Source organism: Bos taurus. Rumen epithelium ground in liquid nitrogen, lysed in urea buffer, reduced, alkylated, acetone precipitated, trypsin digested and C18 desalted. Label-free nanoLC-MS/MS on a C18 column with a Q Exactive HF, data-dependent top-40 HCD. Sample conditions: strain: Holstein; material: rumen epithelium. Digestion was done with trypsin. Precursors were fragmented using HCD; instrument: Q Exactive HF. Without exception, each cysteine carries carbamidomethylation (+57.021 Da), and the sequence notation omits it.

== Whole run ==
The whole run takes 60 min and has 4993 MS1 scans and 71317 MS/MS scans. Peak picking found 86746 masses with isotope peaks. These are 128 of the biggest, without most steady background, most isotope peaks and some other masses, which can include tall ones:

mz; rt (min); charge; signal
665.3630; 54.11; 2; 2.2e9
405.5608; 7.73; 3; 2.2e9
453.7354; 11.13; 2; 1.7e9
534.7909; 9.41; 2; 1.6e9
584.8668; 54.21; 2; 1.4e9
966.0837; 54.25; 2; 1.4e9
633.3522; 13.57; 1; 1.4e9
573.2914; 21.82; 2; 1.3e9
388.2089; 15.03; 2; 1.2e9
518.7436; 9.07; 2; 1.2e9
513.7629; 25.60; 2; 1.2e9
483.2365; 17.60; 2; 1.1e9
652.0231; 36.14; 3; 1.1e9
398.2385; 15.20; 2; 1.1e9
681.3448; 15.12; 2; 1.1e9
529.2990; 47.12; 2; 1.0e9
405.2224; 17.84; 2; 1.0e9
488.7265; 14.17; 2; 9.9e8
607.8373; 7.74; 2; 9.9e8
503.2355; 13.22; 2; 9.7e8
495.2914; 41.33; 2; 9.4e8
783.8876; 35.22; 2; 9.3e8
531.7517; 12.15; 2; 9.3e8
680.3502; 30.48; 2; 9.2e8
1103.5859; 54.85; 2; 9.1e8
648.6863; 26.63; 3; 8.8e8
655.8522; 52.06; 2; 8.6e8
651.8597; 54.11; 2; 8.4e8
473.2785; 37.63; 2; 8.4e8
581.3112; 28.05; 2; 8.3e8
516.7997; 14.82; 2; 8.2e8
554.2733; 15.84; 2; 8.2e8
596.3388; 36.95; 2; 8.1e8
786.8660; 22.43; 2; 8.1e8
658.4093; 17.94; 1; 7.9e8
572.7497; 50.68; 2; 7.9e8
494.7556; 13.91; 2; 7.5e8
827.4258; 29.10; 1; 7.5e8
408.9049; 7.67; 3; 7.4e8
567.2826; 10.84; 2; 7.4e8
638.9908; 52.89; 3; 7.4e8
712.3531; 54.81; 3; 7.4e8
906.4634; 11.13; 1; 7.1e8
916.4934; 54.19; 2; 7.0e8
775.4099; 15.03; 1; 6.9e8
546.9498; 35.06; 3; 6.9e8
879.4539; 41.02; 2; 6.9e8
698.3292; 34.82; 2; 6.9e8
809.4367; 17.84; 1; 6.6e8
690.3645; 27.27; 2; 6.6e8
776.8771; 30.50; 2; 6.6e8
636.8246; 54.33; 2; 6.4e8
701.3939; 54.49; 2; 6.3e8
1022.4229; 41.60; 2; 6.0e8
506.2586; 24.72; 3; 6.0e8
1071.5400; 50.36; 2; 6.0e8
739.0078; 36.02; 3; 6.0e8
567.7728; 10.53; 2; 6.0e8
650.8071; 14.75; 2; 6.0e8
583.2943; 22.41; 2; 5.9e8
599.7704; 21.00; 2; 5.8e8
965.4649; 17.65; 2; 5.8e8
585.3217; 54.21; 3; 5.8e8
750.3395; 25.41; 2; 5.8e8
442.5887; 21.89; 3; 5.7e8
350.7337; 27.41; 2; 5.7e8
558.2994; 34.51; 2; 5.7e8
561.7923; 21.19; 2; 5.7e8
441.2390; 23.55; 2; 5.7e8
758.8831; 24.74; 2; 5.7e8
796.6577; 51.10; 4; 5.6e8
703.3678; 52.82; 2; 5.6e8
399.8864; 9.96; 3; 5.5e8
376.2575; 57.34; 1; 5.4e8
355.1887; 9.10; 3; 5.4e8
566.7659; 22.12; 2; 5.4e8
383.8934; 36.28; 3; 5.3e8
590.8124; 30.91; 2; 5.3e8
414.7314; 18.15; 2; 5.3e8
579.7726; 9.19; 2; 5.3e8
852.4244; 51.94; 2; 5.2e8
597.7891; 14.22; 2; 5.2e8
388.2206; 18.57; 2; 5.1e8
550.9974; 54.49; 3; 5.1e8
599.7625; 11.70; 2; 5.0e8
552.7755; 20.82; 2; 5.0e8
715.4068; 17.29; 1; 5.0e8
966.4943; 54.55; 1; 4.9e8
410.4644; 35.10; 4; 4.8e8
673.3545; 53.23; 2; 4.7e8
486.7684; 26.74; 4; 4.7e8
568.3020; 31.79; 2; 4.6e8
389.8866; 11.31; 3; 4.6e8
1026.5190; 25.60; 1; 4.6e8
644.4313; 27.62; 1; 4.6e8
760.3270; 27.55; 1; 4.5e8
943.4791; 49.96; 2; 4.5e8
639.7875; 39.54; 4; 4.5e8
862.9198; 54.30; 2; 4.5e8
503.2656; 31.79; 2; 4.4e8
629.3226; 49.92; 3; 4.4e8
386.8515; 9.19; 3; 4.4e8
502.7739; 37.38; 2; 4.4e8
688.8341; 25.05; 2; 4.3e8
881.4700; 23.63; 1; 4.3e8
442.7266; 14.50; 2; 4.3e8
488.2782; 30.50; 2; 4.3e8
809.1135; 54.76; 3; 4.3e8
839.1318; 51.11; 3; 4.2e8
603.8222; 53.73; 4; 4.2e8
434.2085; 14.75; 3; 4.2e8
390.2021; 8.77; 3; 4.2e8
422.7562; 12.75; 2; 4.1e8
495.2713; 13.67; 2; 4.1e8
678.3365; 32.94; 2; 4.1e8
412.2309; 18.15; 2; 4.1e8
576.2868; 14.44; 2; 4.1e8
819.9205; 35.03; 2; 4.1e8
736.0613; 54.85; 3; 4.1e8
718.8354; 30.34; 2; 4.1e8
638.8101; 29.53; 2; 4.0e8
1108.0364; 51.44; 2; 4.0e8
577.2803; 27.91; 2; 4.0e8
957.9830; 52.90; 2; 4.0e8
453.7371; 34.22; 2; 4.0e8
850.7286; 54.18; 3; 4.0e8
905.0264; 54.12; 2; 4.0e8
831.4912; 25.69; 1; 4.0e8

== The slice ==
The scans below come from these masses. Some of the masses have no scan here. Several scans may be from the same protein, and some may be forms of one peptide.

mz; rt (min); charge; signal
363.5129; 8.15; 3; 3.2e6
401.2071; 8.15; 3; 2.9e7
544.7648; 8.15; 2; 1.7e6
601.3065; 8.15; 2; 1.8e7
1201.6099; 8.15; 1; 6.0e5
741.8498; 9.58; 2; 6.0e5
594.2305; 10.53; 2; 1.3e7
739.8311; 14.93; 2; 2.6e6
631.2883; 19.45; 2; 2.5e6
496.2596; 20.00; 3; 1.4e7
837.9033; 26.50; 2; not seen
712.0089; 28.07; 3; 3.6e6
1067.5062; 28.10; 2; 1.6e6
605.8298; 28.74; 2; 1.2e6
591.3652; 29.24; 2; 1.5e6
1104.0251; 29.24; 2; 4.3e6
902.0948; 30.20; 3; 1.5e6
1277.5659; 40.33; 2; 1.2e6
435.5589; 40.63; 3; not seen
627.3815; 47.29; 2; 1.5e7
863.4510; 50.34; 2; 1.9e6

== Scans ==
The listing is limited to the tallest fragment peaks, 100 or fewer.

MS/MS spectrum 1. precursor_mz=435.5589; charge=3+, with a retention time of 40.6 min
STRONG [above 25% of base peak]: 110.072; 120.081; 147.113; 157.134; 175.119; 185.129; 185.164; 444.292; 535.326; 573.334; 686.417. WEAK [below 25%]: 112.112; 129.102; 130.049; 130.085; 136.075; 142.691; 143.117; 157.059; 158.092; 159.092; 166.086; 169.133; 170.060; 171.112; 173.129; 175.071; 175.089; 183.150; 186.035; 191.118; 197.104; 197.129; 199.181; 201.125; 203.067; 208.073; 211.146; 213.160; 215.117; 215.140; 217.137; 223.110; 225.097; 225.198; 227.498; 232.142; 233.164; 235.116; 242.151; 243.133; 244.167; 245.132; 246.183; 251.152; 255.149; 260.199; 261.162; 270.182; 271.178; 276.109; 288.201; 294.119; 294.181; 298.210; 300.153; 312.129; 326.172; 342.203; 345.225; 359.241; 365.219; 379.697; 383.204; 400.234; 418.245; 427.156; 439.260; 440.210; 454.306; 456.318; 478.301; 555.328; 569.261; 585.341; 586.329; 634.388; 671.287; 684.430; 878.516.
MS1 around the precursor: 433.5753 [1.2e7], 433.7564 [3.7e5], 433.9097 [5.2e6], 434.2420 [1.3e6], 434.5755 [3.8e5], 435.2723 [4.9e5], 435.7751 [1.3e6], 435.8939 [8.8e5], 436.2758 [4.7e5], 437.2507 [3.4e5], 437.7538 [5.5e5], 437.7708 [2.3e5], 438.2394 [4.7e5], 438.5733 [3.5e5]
Best match: DSSHPFVGLAFK - secure, 99%
Source protein: Elongation factor G, mitochondrial (GFM1, A0AAA9TGR1)
Peak assignments:
ion	m/z
imm. H	110.072
imm. F	120.081
y1-H2O	129.102
y1-NH3	130.085
y1	147.113
a2	175.071
b2	203.067
y2	294.181
y3	365.219
b4	427.156
y4	478.301
y5	535.326
y6	634.388
b6	671.287
y8	878.516
Apparently also in the isolation window: ALLEVLGR (2+, m/z 435.77): y1 175.119, b2 185.129, y2 232.142, b3 298.210, y3 345.225, y4 444.292, y5 573.334, y6 686.417

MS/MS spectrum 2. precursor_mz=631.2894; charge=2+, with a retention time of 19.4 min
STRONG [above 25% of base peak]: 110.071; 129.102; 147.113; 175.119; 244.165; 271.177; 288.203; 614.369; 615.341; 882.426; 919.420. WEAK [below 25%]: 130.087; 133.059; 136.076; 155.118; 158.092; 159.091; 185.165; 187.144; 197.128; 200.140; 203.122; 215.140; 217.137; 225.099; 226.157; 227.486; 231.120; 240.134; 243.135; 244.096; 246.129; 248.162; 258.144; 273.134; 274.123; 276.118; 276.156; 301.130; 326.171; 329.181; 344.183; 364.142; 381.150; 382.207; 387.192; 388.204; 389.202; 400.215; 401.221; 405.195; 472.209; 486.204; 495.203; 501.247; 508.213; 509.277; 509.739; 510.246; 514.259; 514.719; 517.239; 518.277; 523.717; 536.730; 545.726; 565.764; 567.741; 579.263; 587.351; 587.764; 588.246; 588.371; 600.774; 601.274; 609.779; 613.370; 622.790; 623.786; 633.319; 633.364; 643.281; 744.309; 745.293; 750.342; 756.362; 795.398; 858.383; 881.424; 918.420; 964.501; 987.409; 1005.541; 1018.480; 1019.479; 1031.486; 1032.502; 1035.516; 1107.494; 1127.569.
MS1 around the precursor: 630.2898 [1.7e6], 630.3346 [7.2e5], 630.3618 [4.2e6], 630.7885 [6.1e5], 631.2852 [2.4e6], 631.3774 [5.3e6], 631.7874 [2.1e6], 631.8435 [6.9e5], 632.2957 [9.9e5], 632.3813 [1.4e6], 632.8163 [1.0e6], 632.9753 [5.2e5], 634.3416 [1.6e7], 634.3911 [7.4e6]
Best match: DQHSFELEEK - secure, 99%
Source protein: Atlastin GTPase 3 (ATL3, A0AAA9TZB6)
Peak assignments:
ion	m/z
imm. H	110.071
y1-H2O	129.102
y1-NH3	130.087
y1	147.113
b2	244.096
y2-H2O	258.144
y2	276.156
b6-NH3 2+	364.142
b3	381.150
y3-H2O	387.192
y3	405.195
y4-NH3	501.247
y8 2+	509.739
y4	518.277
b6	744.309
y7	881.424
y8	1018.480

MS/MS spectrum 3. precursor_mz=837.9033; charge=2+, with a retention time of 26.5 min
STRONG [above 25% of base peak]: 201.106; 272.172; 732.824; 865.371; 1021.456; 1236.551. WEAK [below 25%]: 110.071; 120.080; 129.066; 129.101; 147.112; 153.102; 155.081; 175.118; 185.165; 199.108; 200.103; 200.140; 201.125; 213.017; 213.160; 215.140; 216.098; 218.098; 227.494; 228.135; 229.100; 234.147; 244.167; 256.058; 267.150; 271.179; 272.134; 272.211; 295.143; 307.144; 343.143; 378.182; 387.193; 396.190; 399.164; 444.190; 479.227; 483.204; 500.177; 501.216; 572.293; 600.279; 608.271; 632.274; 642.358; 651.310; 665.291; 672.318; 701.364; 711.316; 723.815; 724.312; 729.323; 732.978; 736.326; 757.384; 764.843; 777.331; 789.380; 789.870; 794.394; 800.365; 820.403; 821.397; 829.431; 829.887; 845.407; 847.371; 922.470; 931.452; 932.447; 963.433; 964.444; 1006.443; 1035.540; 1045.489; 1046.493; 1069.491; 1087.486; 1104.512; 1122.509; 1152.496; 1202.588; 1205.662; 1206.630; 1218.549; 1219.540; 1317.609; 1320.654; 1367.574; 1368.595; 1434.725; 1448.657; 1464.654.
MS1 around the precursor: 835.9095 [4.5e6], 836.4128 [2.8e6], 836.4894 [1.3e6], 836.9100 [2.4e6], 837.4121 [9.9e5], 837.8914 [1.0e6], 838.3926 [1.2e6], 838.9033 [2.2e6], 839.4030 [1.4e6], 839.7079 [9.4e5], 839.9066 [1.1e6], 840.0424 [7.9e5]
Best match: unknown

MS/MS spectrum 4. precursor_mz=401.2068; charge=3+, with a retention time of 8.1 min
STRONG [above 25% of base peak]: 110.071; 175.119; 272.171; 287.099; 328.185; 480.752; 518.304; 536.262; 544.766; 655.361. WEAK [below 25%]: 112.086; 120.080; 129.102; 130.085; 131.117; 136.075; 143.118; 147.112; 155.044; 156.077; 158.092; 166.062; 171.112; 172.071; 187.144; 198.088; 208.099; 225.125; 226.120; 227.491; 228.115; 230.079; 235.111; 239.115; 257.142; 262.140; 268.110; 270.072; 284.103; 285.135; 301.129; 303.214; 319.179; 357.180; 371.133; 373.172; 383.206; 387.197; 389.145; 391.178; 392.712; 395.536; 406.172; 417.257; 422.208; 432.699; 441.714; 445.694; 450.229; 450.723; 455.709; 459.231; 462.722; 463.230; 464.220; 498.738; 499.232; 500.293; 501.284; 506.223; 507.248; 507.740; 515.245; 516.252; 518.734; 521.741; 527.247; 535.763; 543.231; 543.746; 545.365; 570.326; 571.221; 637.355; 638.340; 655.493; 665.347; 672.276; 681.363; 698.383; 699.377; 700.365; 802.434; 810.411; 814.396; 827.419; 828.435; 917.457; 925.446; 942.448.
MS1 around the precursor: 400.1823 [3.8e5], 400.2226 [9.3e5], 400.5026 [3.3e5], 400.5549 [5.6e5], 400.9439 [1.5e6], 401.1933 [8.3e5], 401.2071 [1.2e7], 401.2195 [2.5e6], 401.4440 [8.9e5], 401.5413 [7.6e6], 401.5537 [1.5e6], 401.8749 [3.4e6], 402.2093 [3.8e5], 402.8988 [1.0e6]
Best match: LGNDFHTNKR - secure, 99%
Source protein: Small ribosomal subunit protein eS17 (RPS17, A0A140T832)
Peak assignments:
ion	m/z
imm. H	110.071
imm. R-NH3	112.086
imm. F	120.080
a2	143.118
y1-NH3	158.092
b2	171.112
internal GN	172.071
y1	175.119
internal ND	230.079
internal HT	239.115
internal FH-CO	257.142
internal FH	285.135
internal GND	287.099
y2	303.214
y5-H2O 2+	319.179
y5 2+	328.185
y6-H2O 2+	392.712
precursor-NH3 3+	395.536
y3	417.257
y7-H2O 2+	450.229
y7-NH3 2+	450.723
y7 2+	459.231
y4-H2O	500.293
y4-NH3	501.284
y8-H2O 2+	507.248
y8-NH3 2+	507.740
y8 2+	516.252
y4	518.304
y9-H2O 2+	535.763
y9 2+	544.766
y5-H2O	637.355
y5-NH3	638.340
y5	655.361
y6	802.434
y7	917.457

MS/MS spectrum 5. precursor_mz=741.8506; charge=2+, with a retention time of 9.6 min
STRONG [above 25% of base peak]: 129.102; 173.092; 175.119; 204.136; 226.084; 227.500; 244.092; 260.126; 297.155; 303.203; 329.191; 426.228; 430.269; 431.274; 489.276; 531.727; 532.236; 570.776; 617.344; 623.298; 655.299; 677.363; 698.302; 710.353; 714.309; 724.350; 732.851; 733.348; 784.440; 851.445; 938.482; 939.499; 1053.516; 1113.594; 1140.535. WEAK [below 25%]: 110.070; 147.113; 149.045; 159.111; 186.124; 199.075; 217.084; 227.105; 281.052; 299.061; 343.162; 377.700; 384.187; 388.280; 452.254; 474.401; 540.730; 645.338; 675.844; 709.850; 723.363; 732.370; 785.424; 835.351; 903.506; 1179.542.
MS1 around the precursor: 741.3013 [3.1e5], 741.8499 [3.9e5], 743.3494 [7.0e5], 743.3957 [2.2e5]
Best match: ENVSDSPHQNLSR - secure, 99%
Source protein: U2 snRNP-associated SURP motif-containing protein (U2SURP, A0AAA9SW45)
Peak assignments:
ion	m/z
imm. H	110.070
y1	175.119
b2-H2O	226.084
b2	244.092
b3	343.162
y6 2+	377.700
y7 2+	426.228
y4	489.276
y10 2+	570.776
y5	617.344
precursor-H2O 2+	732.851
precursor-NH3 2+	733.348
y7	851.445
y8	938.482
y9	1053.516
y10	1140.535

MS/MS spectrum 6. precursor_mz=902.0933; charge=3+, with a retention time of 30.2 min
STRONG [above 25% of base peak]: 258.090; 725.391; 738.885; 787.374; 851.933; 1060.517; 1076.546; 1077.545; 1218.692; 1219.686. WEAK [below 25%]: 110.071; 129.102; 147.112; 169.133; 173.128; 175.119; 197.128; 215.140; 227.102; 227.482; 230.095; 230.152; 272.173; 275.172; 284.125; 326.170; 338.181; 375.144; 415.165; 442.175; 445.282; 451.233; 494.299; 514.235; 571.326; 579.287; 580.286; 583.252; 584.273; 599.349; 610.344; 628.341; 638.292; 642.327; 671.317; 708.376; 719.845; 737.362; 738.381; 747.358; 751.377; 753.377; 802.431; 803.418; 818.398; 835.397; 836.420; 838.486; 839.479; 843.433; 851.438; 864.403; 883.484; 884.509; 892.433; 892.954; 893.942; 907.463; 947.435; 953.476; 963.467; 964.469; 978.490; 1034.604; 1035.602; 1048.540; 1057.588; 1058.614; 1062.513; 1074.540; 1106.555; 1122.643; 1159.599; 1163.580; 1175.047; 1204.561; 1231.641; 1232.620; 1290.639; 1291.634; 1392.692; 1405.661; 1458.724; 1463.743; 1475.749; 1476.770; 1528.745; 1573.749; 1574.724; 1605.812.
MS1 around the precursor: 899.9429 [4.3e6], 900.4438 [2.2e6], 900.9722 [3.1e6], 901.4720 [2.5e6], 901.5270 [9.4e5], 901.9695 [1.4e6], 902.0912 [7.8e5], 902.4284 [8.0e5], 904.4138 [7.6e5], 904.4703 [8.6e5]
Best match: TVHQNSIYHCATQGQAAVAQSFER with an M+1 precursor - probable, 95%
Source protein: Kynurenine aminotransferase 1 (KYAT1, A0AAA9TKC4)
Peak assignments:
ion	m/z
imm. H	110.071
a2	173.128
y1	175.119
b3	338.181
y3	451.233
b5	580.286
y6	737.362
y7	836.420
y8	907.463
y9	978.490
y19 2+	1062.513
y10	1106.555
y11	1163.580
y21-NH3 2+	1175.047
y12	1291.634
y13	1392.692
y14	1463.743

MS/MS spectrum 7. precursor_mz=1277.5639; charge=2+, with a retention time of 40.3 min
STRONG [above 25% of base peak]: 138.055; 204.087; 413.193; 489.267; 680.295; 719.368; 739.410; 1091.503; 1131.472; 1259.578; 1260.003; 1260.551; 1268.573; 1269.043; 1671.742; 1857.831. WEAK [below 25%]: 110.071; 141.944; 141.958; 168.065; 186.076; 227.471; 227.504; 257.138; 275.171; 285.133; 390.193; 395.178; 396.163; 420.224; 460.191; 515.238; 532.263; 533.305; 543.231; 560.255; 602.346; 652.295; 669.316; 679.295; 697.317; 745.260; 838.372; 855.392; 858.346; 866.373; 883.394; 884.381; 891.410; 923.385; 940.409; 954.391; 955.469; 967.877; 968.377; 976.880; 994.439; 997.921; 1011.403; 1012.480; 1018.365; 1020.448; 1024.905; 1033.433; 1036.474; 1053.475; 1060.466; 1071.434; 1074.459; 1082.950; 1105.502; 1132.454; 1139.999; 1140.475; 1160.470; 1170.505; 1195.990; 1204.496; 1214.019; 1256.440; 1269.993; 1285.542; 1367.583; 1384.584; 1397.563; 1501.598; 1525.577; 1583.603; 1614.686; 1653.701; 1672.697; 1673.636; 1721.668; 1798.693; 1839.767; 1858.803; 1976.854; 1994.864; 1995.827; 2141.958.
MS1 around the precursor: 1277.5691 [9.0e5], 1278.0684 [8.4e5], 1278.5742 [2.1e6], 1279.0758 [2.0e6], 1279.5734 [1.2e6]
Best match: QFHFHWGAVNEWGSEHTVDDR - probable, 90%
Source protein: Carbonic anhydrase (CA5A, A0AAA9T217)
Peak assignments:
ion	m/z
imm. H	110.071
b3-H2O	395.178
b3-NH3	396.163
b3	413.193
a4	532.263
b4-NH3	543.231
b4	560.255
b5-H2O	679.295
b5-NH3	680.295
b5	697.317
b6-NH3	866.373
b6	883.394
b7-NH3	923.385
b7	940.409
b8-NH3	994.439
y17 2+	997.921
y19-NH3 2+	1131.472
y19 2+	1139.999
precursor-H2O 2+	1268.573
precursor-NH3 2+	1269.043
y14	1614.686
y15-H2O	1653.701
y15	1671.742
y16-H2O	1839.767
y16	1857.831
y17-H2O	1976.854
y17	1994.864
y18	2141.958

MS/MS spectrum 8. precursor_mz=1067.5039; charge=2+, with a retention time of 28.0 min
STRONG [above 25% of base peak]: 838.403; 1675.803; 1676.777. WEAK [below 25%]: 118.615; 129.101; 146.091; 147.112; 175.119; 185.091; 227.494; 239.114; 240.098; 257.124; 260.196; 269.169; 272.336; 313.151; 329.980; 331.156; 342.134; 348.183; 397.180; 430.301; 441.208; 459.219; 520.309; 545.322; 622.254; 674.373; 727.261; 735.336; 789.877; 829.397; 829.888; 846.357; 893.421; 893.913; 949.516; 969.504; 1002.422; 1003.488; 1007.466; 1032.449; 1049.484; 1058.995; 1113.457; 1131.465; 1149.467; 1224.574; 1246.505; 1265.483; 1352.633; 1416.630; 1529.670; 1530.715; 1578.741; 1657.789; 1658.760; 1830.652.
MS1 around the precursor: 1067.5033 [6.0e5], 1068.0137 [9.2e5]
Best match: TTQQPPEQCDFKEN(+0.98)GLLK - secure, 99%
Source protein: Cathelicidin-1 (CATHL1, P22226)
Peak assignments:
ion	m/z
y1-H2O	129.101
y1	147.112
b2-H2O	185.091
internal QQ	257.124
y2	260.196
b3-H2O	313.151
b3	331.156
y4	430.301
b4-H2O	441.208
b4	459.219
y5	545.322
y6	674.373
y13 2+	789.877
y14-H2O 2+	829.397
y14-NH3 2+	829.888
y14 2+	838.403
y15-H2O 2+	893.421
y15-NH3 2+	893.913
precursor-NH3 2+	1058.995
y10	1224.574
y11	1352.633
y13	1578.741
y14-H2O	1657.789
y14-NH3	1658.760
y14	1675.803

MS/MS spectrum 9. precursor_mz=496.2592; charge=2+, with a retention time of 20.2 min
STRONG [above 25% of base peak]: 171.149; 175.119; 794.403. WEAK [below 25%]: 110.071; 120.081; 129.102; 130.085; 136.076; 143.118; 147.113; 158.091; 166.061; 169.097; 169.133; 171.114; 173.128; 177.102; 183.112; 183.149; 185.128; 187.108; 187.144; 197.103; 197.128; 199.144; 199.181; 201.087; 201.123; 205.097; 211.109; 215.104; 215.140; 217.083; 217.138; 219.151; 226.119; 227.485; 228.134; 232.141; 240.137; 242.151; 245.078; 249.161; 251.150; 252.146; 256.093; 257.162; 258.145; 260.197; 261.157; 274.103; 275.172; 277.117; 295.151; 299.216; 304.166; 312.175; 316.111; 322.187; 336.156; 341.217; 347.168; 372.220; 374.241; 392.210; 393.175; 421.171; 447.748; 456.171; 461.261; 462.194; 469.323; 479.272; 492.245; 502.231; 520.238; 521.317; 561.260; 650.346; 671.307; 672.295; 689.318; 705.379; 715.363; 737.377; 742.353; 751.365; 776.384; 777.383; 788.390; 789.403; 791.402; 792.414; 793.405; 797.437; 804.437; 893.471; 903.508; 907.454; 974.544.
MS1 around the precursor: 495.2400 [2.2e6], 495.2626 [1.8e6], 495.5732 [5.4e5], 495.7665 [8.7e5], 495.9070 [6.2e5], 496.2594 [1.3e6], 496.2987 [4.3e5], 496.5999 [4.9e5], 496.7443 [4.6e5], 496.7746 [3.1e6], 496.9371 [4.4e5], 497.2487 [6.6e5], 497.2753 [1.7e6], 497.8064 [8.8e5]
Best match: ADLGEISASK with an M+1 precursor - outside chance, 30% or DQNIFVQK - outside chance, 15%
Source protein: Chromosome 4 open reading frame 54 (C4orf54, A0ABI0NSK7), if the peptide is right
Peak assignments under the best match:
ion	m/z
y1-H2O	129.102
y1-NH3	130.085
y1	147.113
y4	392.210
y8	804.437

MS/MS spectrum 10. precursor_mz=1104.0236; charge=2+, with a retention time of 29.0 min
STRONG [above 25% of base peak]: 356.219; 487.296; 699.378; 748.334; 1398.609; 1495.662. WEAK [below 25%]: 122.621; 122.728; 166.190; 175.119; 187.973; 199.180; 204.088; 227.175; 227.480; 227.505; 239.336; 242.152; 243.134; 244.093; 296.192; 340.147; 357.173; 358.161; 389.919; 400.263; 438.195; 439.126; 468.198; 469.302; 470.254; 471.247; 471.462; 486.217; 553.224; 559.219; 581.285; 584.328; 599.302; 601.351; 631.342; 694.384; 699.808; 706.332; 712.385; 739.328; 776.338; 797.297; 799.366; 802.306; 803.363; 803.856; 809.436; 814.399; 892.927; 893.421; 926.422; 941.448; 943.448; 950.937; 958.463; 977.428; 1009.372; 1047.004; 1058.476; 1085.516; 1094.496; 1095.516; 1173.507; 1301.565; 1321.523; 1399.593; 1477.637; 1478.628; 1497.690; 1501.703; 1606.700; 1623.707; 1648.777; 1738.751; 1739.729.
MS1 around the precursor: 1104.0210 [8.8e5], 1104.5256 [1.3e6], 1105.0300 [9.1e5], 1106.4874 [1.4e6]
Best match: LLELDQPPQDDEDPDSPKR - secure, 99%
Source protein: Cathelicidin-1 (CATHL1, P22226)
Peak assignments:
ion	m/z
y1	175.119
a2	199.180
b2	227.175
internal LE	243.134
internal DQ	244.093
internal ELD-H2O	340.147
b3	356.219
internal ELD	358.161
y3	400.263
internal DQPP	438.195
b4	469.302
internal LELD	471.247
internal ELDQ	486.217
y4	487.296
internal PPQDD	553.224
b5	584.328
b6-H2O	694.384
y6	699.378
y12 2+	699.808
b6	712.385
y13-H2O 2+	739.328
y13 2+	748.334
y14-H2O 2+	803.363
y14-NH3 2+	803.856
b7	809.436
y7	814.399
y16 2+	926.422
y8	943.448
y9	1058.476
precursor-NH3 2+	1095.516
y10	1173.507
y11	1301.565
y12	1398.609
y13-H2O	1477.637
y13-NH3	1478.628
y13	1495.662
y14-NH3	1606.700
y14	1623.707
y15	1738.751

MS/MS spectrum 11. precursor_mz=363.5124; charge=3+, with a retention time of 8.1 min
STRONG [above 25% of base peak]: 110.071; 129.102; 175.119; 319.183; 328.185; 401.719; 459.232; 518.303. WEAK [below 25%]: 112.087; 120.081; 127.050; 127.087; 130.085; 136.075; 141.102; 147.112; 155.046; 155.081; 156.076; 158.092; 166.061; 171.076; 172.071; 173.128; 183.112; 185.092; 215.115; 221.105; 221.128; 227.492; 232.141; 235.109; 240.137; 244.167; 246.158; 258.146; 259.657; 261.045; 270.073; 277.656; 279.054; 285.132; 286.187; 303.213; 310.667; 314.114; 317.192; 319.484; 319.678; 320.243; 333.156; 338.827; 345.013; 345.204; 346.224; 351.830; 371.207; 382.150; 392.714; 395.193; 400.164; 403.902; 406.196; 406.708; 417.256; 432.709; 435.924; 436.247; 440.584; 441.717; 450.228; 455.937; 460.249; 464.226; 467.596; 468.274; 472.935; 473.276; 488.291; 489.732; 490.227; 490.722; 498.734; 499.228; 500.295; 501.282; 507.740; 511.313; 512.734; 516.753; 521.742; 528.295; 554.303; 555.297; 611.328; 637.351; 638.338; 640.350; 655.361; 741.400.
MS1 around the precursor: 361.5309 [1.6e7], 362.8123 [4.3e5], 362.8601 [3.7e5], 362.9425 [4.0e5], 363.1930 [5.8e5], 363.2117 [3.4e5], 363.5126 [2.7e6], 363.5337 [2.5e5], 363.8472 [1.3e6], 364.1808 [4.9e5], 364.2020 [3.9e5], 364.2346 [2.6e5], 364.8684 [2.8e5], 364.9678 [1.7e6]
Against scan 4, the neutral mass is about 113.08 Da lighter. The two peak together, so the shorter may have broken off the longer in the ion source. The peaks in common include that scan's y1, y2, y3, y4, y5, y5 2+ and y7 2+.
Best match: GNDFHTNKR - secure, 99%
Source protein: Small ribosomal subunit protein eS17 (RPS17, A0A140T832)
Peak assignments:
ion	m/z
imm. H	110.071
imm. R-NH3	112.087
imm. F	120.081
b2-NH3	155.046
y1-NH3	158.092
b2	172.071
y1	175.119
y4 2+	259.657
b3-NH3	270.073
internal FH	285.132
y2-NH3	286.187
y2	303.213
y5-H2O 2+	319.183
y5 2+	328.185
y6-H2O 2+	392.714
y6 2+	401.719
y3	417.256
y7-H2O 2+	450.228
y7 2+	459.232
y4-H2O	500.295
y4-NH3	501.282
y8-NH3 2+	507.740
y4	518.303
y5-H2O	637.351
y5-NH3	638.338
y5	655.361

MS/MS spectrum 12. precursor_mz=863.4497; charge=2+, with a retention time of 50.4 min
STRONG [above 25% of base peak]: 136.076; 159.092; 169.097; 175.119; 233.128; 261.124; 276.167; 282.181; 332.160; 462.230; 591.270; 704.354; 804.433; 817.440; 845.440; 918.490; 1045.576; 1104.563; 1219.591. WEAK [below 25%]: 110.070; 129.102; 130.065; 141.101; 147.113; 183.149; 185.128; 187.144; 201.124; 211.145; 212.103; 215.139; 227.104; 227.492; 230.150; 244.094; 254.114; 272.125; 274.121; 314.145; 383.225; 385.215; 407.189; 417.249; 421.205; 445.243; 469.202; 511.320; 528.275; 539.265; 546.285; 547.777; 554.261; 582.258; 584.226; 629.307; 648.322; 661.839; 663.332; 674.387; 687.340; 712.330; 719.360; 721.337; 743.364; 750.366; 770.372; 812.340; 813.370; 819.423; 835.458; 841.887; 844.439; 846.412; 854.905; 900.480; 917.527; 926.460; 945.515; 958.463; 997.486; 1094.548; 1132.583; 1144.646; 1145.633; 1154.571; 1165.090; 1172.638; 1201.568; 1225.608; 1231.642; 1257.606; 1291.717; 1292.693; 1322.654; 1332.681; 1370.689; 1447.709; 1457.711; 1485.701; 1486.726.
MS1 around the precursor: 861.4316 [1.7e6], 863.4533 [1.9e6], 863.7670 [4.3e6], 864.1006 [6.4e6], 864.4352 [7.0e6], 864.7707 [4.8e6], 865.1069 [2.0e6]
Best match: PSSYFVQLPQYIQR - probable, 90%
Source protein: Kynurenine aminotransferase 1 (KYAT1, A0AAA9TKC4)
Peak assignments:
ion	m/z
imm. Y	136.076
y1	175.119
b3-H2O	254.114
b3	272.125
a5	554.261
b5	582.258
y6	804.433
y7	917.527
y8	1045.576
y9	1144.646
y10	1291.717

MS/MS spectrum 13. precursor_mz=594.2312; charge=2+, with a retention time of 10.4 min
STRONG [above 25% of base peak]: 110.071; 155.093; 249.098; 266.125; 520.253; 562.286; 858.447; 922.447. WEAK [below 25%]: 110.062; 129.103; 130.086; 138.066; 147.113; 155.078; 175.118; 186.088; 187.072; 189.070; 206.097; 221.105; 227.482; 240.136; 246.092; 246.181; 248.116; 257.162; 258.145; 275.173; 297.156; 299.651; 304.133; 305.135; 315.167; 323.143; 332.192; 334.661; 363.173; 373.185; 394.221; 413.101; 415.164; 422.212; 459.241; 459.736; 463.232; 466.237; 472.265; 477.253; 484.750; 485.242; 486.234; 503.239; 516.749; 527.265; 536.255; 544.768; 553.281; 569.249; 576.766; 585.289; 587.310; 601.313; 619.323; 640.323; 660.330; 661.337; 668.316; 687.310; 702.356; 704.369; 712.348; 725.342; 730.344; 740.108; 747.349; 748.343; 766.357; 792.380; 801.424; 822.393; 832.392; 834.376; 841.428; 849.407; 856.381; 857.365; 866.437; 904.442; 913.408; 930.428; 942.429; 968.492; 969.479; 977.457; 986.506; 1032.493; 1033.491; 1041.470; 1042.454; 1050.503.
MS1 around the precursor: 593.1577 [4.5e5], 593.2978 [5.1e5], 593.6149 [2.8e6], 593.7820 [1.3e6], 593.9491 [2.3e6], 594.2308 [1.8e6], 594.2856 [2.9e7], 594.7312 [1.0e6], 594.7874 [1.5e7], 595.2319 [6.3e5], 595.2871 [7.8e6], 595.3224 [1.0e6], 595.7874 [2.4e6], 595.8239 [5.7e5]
Best match: no reliable match

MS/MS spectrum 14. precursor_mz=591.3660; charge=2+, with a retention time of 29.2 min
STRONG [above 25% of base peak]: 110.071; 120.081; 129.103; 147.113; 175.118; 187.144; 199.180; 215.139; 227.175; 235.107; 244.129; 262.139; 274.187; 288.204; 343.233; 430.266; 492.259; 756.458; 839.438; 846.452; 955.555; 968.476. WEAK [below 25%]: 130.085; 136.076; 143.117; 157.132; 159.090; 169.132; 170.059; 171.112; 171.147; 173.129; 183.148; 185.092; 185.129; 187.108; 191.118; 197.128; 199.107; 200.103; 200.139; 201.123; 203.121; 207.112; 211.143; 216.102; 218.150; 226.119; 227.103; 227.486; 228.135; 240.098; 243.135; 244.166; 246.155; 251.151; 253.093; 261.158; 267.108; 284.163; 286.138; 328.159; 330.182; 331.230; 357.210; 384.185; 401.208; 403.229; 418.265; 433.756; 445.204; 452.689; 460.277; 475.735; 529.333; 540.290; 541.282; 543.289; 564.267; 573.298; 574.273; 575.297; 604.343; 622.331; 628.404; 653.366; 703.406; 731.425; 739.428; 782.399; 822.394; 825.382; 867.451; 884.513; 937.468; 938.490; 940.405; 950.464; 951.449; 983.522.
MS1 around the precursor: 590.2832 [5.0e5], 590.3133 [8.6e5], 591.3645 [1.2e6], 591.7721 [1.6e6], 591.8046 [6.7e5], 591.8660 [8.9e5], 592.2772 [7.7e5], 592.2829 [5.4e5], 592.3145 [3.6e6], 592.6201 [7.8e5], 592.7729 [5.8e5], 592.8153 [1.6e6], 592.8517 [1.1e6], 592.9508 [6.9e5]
Best match: LLAQQVVSPVK - secure, 99%
Source protein: Malonyl-CoA-acyl carrier protein transacylase, mitochondrial (MCAT, E1BPG0)
Peak assignments:
ion	m/z
y1-H2O	129.103
y1-NH3	130.085
y1	147.113
a2	199.180
b2	227.175
internal AQQ	328.159
y3	343.233
y4	430.266
y8-H2O 2+	433.756
y5	529.333
y6	628.404
y7-NH3	739.428
y7	756.458
y8	884.513
y9	955.555
Apparently also in the isolation window: TLEGELHDLR (2+, m/z 591.81): y1 175.118, b2 215.139, y2 288.204, y3 403.229, y4 540.290, y7 839.438, y8 968.476

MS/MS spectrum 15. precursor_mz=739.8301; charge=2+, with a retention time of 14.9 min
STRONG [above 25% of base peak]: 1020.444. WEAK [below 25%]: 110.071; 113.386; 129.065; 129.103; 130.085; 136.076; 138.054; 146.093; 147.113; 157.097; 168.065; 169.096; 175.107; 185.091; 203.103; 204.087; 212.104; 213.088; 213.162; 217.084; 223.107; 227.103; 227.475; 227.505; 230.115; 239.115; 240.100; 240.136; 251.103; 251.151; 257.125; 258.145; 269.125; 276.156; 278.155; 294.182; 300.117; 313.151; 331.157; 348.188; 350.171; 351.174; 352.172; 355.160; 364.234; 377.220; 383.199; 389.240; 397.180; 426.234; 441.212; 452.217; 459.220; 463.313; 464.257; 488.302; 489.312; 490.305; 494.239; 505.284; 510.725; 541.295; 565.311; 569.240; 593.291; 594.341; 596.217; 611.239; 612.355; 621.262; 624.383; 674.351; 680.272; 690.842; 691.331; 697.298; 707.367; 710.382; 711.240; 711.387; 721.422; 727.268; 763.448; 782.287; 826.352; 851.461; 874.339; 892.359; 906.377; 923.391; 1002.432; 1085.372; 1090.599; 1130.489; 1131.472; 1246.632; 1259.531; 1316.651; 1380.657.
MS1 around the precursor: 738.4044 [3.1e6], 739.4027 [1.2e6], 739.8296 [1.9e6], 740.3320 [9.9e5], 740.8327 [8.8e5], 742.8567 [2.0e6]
Relative to scan 8, the neutral mass is about 655.35 Da lighter. Recurring here: scan 8's b3, b4 and y1. Moved by the same mass, divided by the ion's charge: scan 8's y10 to 569.240 (y4 here), y11 to 697.298 (y5 here), y13 to 923.391 (y7 here), y14 to 1020.444 (y8 here), y14 2+ to 510.725 (y8 2+ here).
Best match: TTQQPPEQCDFK - secure, 99%
Source protein: Cathelicidin-1 (CATHL1, P22226)
Peak assignments:
ion	m/z
y1-H2O	129.103
y1-NH3	130.085
y1	147.113
a2	175.107
b2-H2O	185.091
b2	203.103
y2	294.182
b3-H2O	313.151
b3	331.157
internal PEQ	355.160
b4-H2O	441.212
internal QPPE	452.217
b4	459.220
y8 2+	510.725
y4	569.240
y5-NH3	680.272
y5	697.298
internal PPEQCD	727.268
y6	826.352
y7-NH3	906.377
y7	923.391
y8-H2O	1002.432
y8	1020.444
y9-H2O	1130.489
y9-NH3	1131.472
y10-NH3	1259.531

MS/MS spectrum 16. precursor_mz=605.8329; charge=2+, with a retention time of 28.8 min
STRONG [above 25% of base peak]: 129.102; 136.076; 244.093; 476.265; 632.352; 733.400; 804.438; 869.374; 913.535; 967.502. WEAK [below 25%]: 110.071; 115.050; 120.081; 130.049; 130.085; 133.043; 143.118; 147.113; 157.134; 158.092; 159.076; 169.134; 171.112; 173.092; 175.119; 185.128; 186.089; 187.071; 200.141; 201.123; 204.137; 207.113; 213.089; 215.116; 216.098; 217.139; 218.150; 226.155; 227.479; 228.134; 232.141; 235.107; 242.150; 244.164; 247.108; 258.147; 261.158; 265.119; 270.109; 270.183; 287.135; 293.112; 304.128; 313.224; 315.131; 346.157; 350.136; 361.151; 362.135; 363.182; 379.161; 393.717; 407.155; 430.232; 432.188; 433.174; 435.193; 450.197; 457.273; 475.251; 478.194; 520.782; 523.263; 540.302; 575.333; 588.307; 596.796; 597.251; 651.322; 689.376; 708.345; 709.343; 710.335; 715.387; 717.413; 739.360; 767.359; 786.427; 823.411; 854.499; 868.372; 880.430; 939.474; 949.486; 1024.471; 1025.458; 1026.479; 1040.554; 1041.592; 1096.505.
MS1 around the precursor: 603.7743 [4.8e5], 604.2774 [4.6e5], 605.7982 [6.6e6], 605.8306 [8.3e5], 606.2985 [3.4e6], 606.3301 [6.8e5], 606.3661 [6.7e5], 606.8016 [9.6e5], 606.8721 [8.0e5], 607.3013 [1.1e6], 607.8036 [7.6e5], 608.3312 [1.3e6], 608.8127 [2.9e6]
Best match: GLGECHLLLAK - probable, 90%
Source protein: Superkiller complex protein 3 (SKIC3, A0A3Q1M8Y4)
Peak assignments:
ion	m/z
imm. H	110.071
y1-H2O	129.102
y1-NH3	130.085
imm. C(cam)	133.043
a2	143.118
y1	147.113
b2	171.112
a3	200.141
y2-NH3	201.123
y2	218.150
b3	228.134
y3-H2O	313.224
y9 2+	520.782
y7	854.499
b8	880.430
y9	1040.554

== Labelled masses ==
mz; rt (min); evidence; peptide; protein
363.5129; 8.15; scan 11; GNDFHTNKR; RPS17
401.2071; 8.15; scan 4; LGNDFHTNKR; RPS17
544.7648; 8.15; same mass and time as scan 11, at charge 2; GNDFHTNKR; RPS17
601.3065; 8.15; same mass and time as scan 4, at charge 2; LGNDFHTNKR; RPS17
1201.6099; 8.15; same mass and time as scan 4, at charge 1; LGNDFHTNKR; RPS17
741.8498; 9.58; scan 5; ENVSDSPHQNLSR; U2SURP
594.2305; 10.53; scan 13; unlabelled; -
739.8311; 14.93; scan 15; TTQQPPEQCDFK; CATHL1
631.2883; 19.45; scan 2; DQHSFELEEK; ATL3
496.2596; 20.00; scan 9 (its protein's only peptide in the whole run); ADLGEISASK with an M+1 precursor (only a guess); C4orf54, if the peptide is right (rests on one peptide)
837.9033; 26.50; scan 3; unlabelled; -
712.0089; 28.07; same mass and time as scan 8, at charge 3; TTQQPPEQCDFKEN(+0.98)GLLK; CATHL1
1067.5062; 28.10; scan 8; TTQQPPEQCDFKEN(+0.98)GLLK; CATHL1
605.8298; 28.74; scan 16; GLGECHLLLAK; SKIC3
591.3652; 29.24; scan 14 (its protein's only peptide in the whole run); LLAQQVVSPVK; MCAT (rests on one peptide)
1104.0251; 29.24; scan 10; LLELDQPPQDDEDPDSPKR; CATHL1
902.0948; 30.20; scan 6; TVHQNSIYHCATQGQAAVAQSFER with an M+1 precursor; KYAT1
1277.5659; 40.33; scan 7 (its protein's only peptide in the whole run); QFHFHWGAVNEWGSEHTVDDR; CA5A (rests on one peptide)
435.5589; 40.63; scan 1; DSSHPFVGLAFK; GFM1
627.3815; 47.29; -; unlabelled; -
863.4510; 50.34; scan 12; PSSYFVQLPQYIQR; KYAT1

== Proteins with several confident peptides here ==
- Scans 4 and 11: 2 peptides of Small ribosomal subunit protein eS17 (RPS17, A0A140T832). These scans cover residues 94-103 of its 205 residues.
- Scans 6 and 12: 2 peptides of Kynurenine aminotransferase 1 (KYAT1, A0AAA9TKC4). These scans cover residues 286-309 and 317-330 of its 448 residues.
- Scans 8, 10 and 15: 3 peptides of Cathelicidin-1 (CATHL1, P22226). These scans cover residues 57-75 and 88-105 of its 155 residues.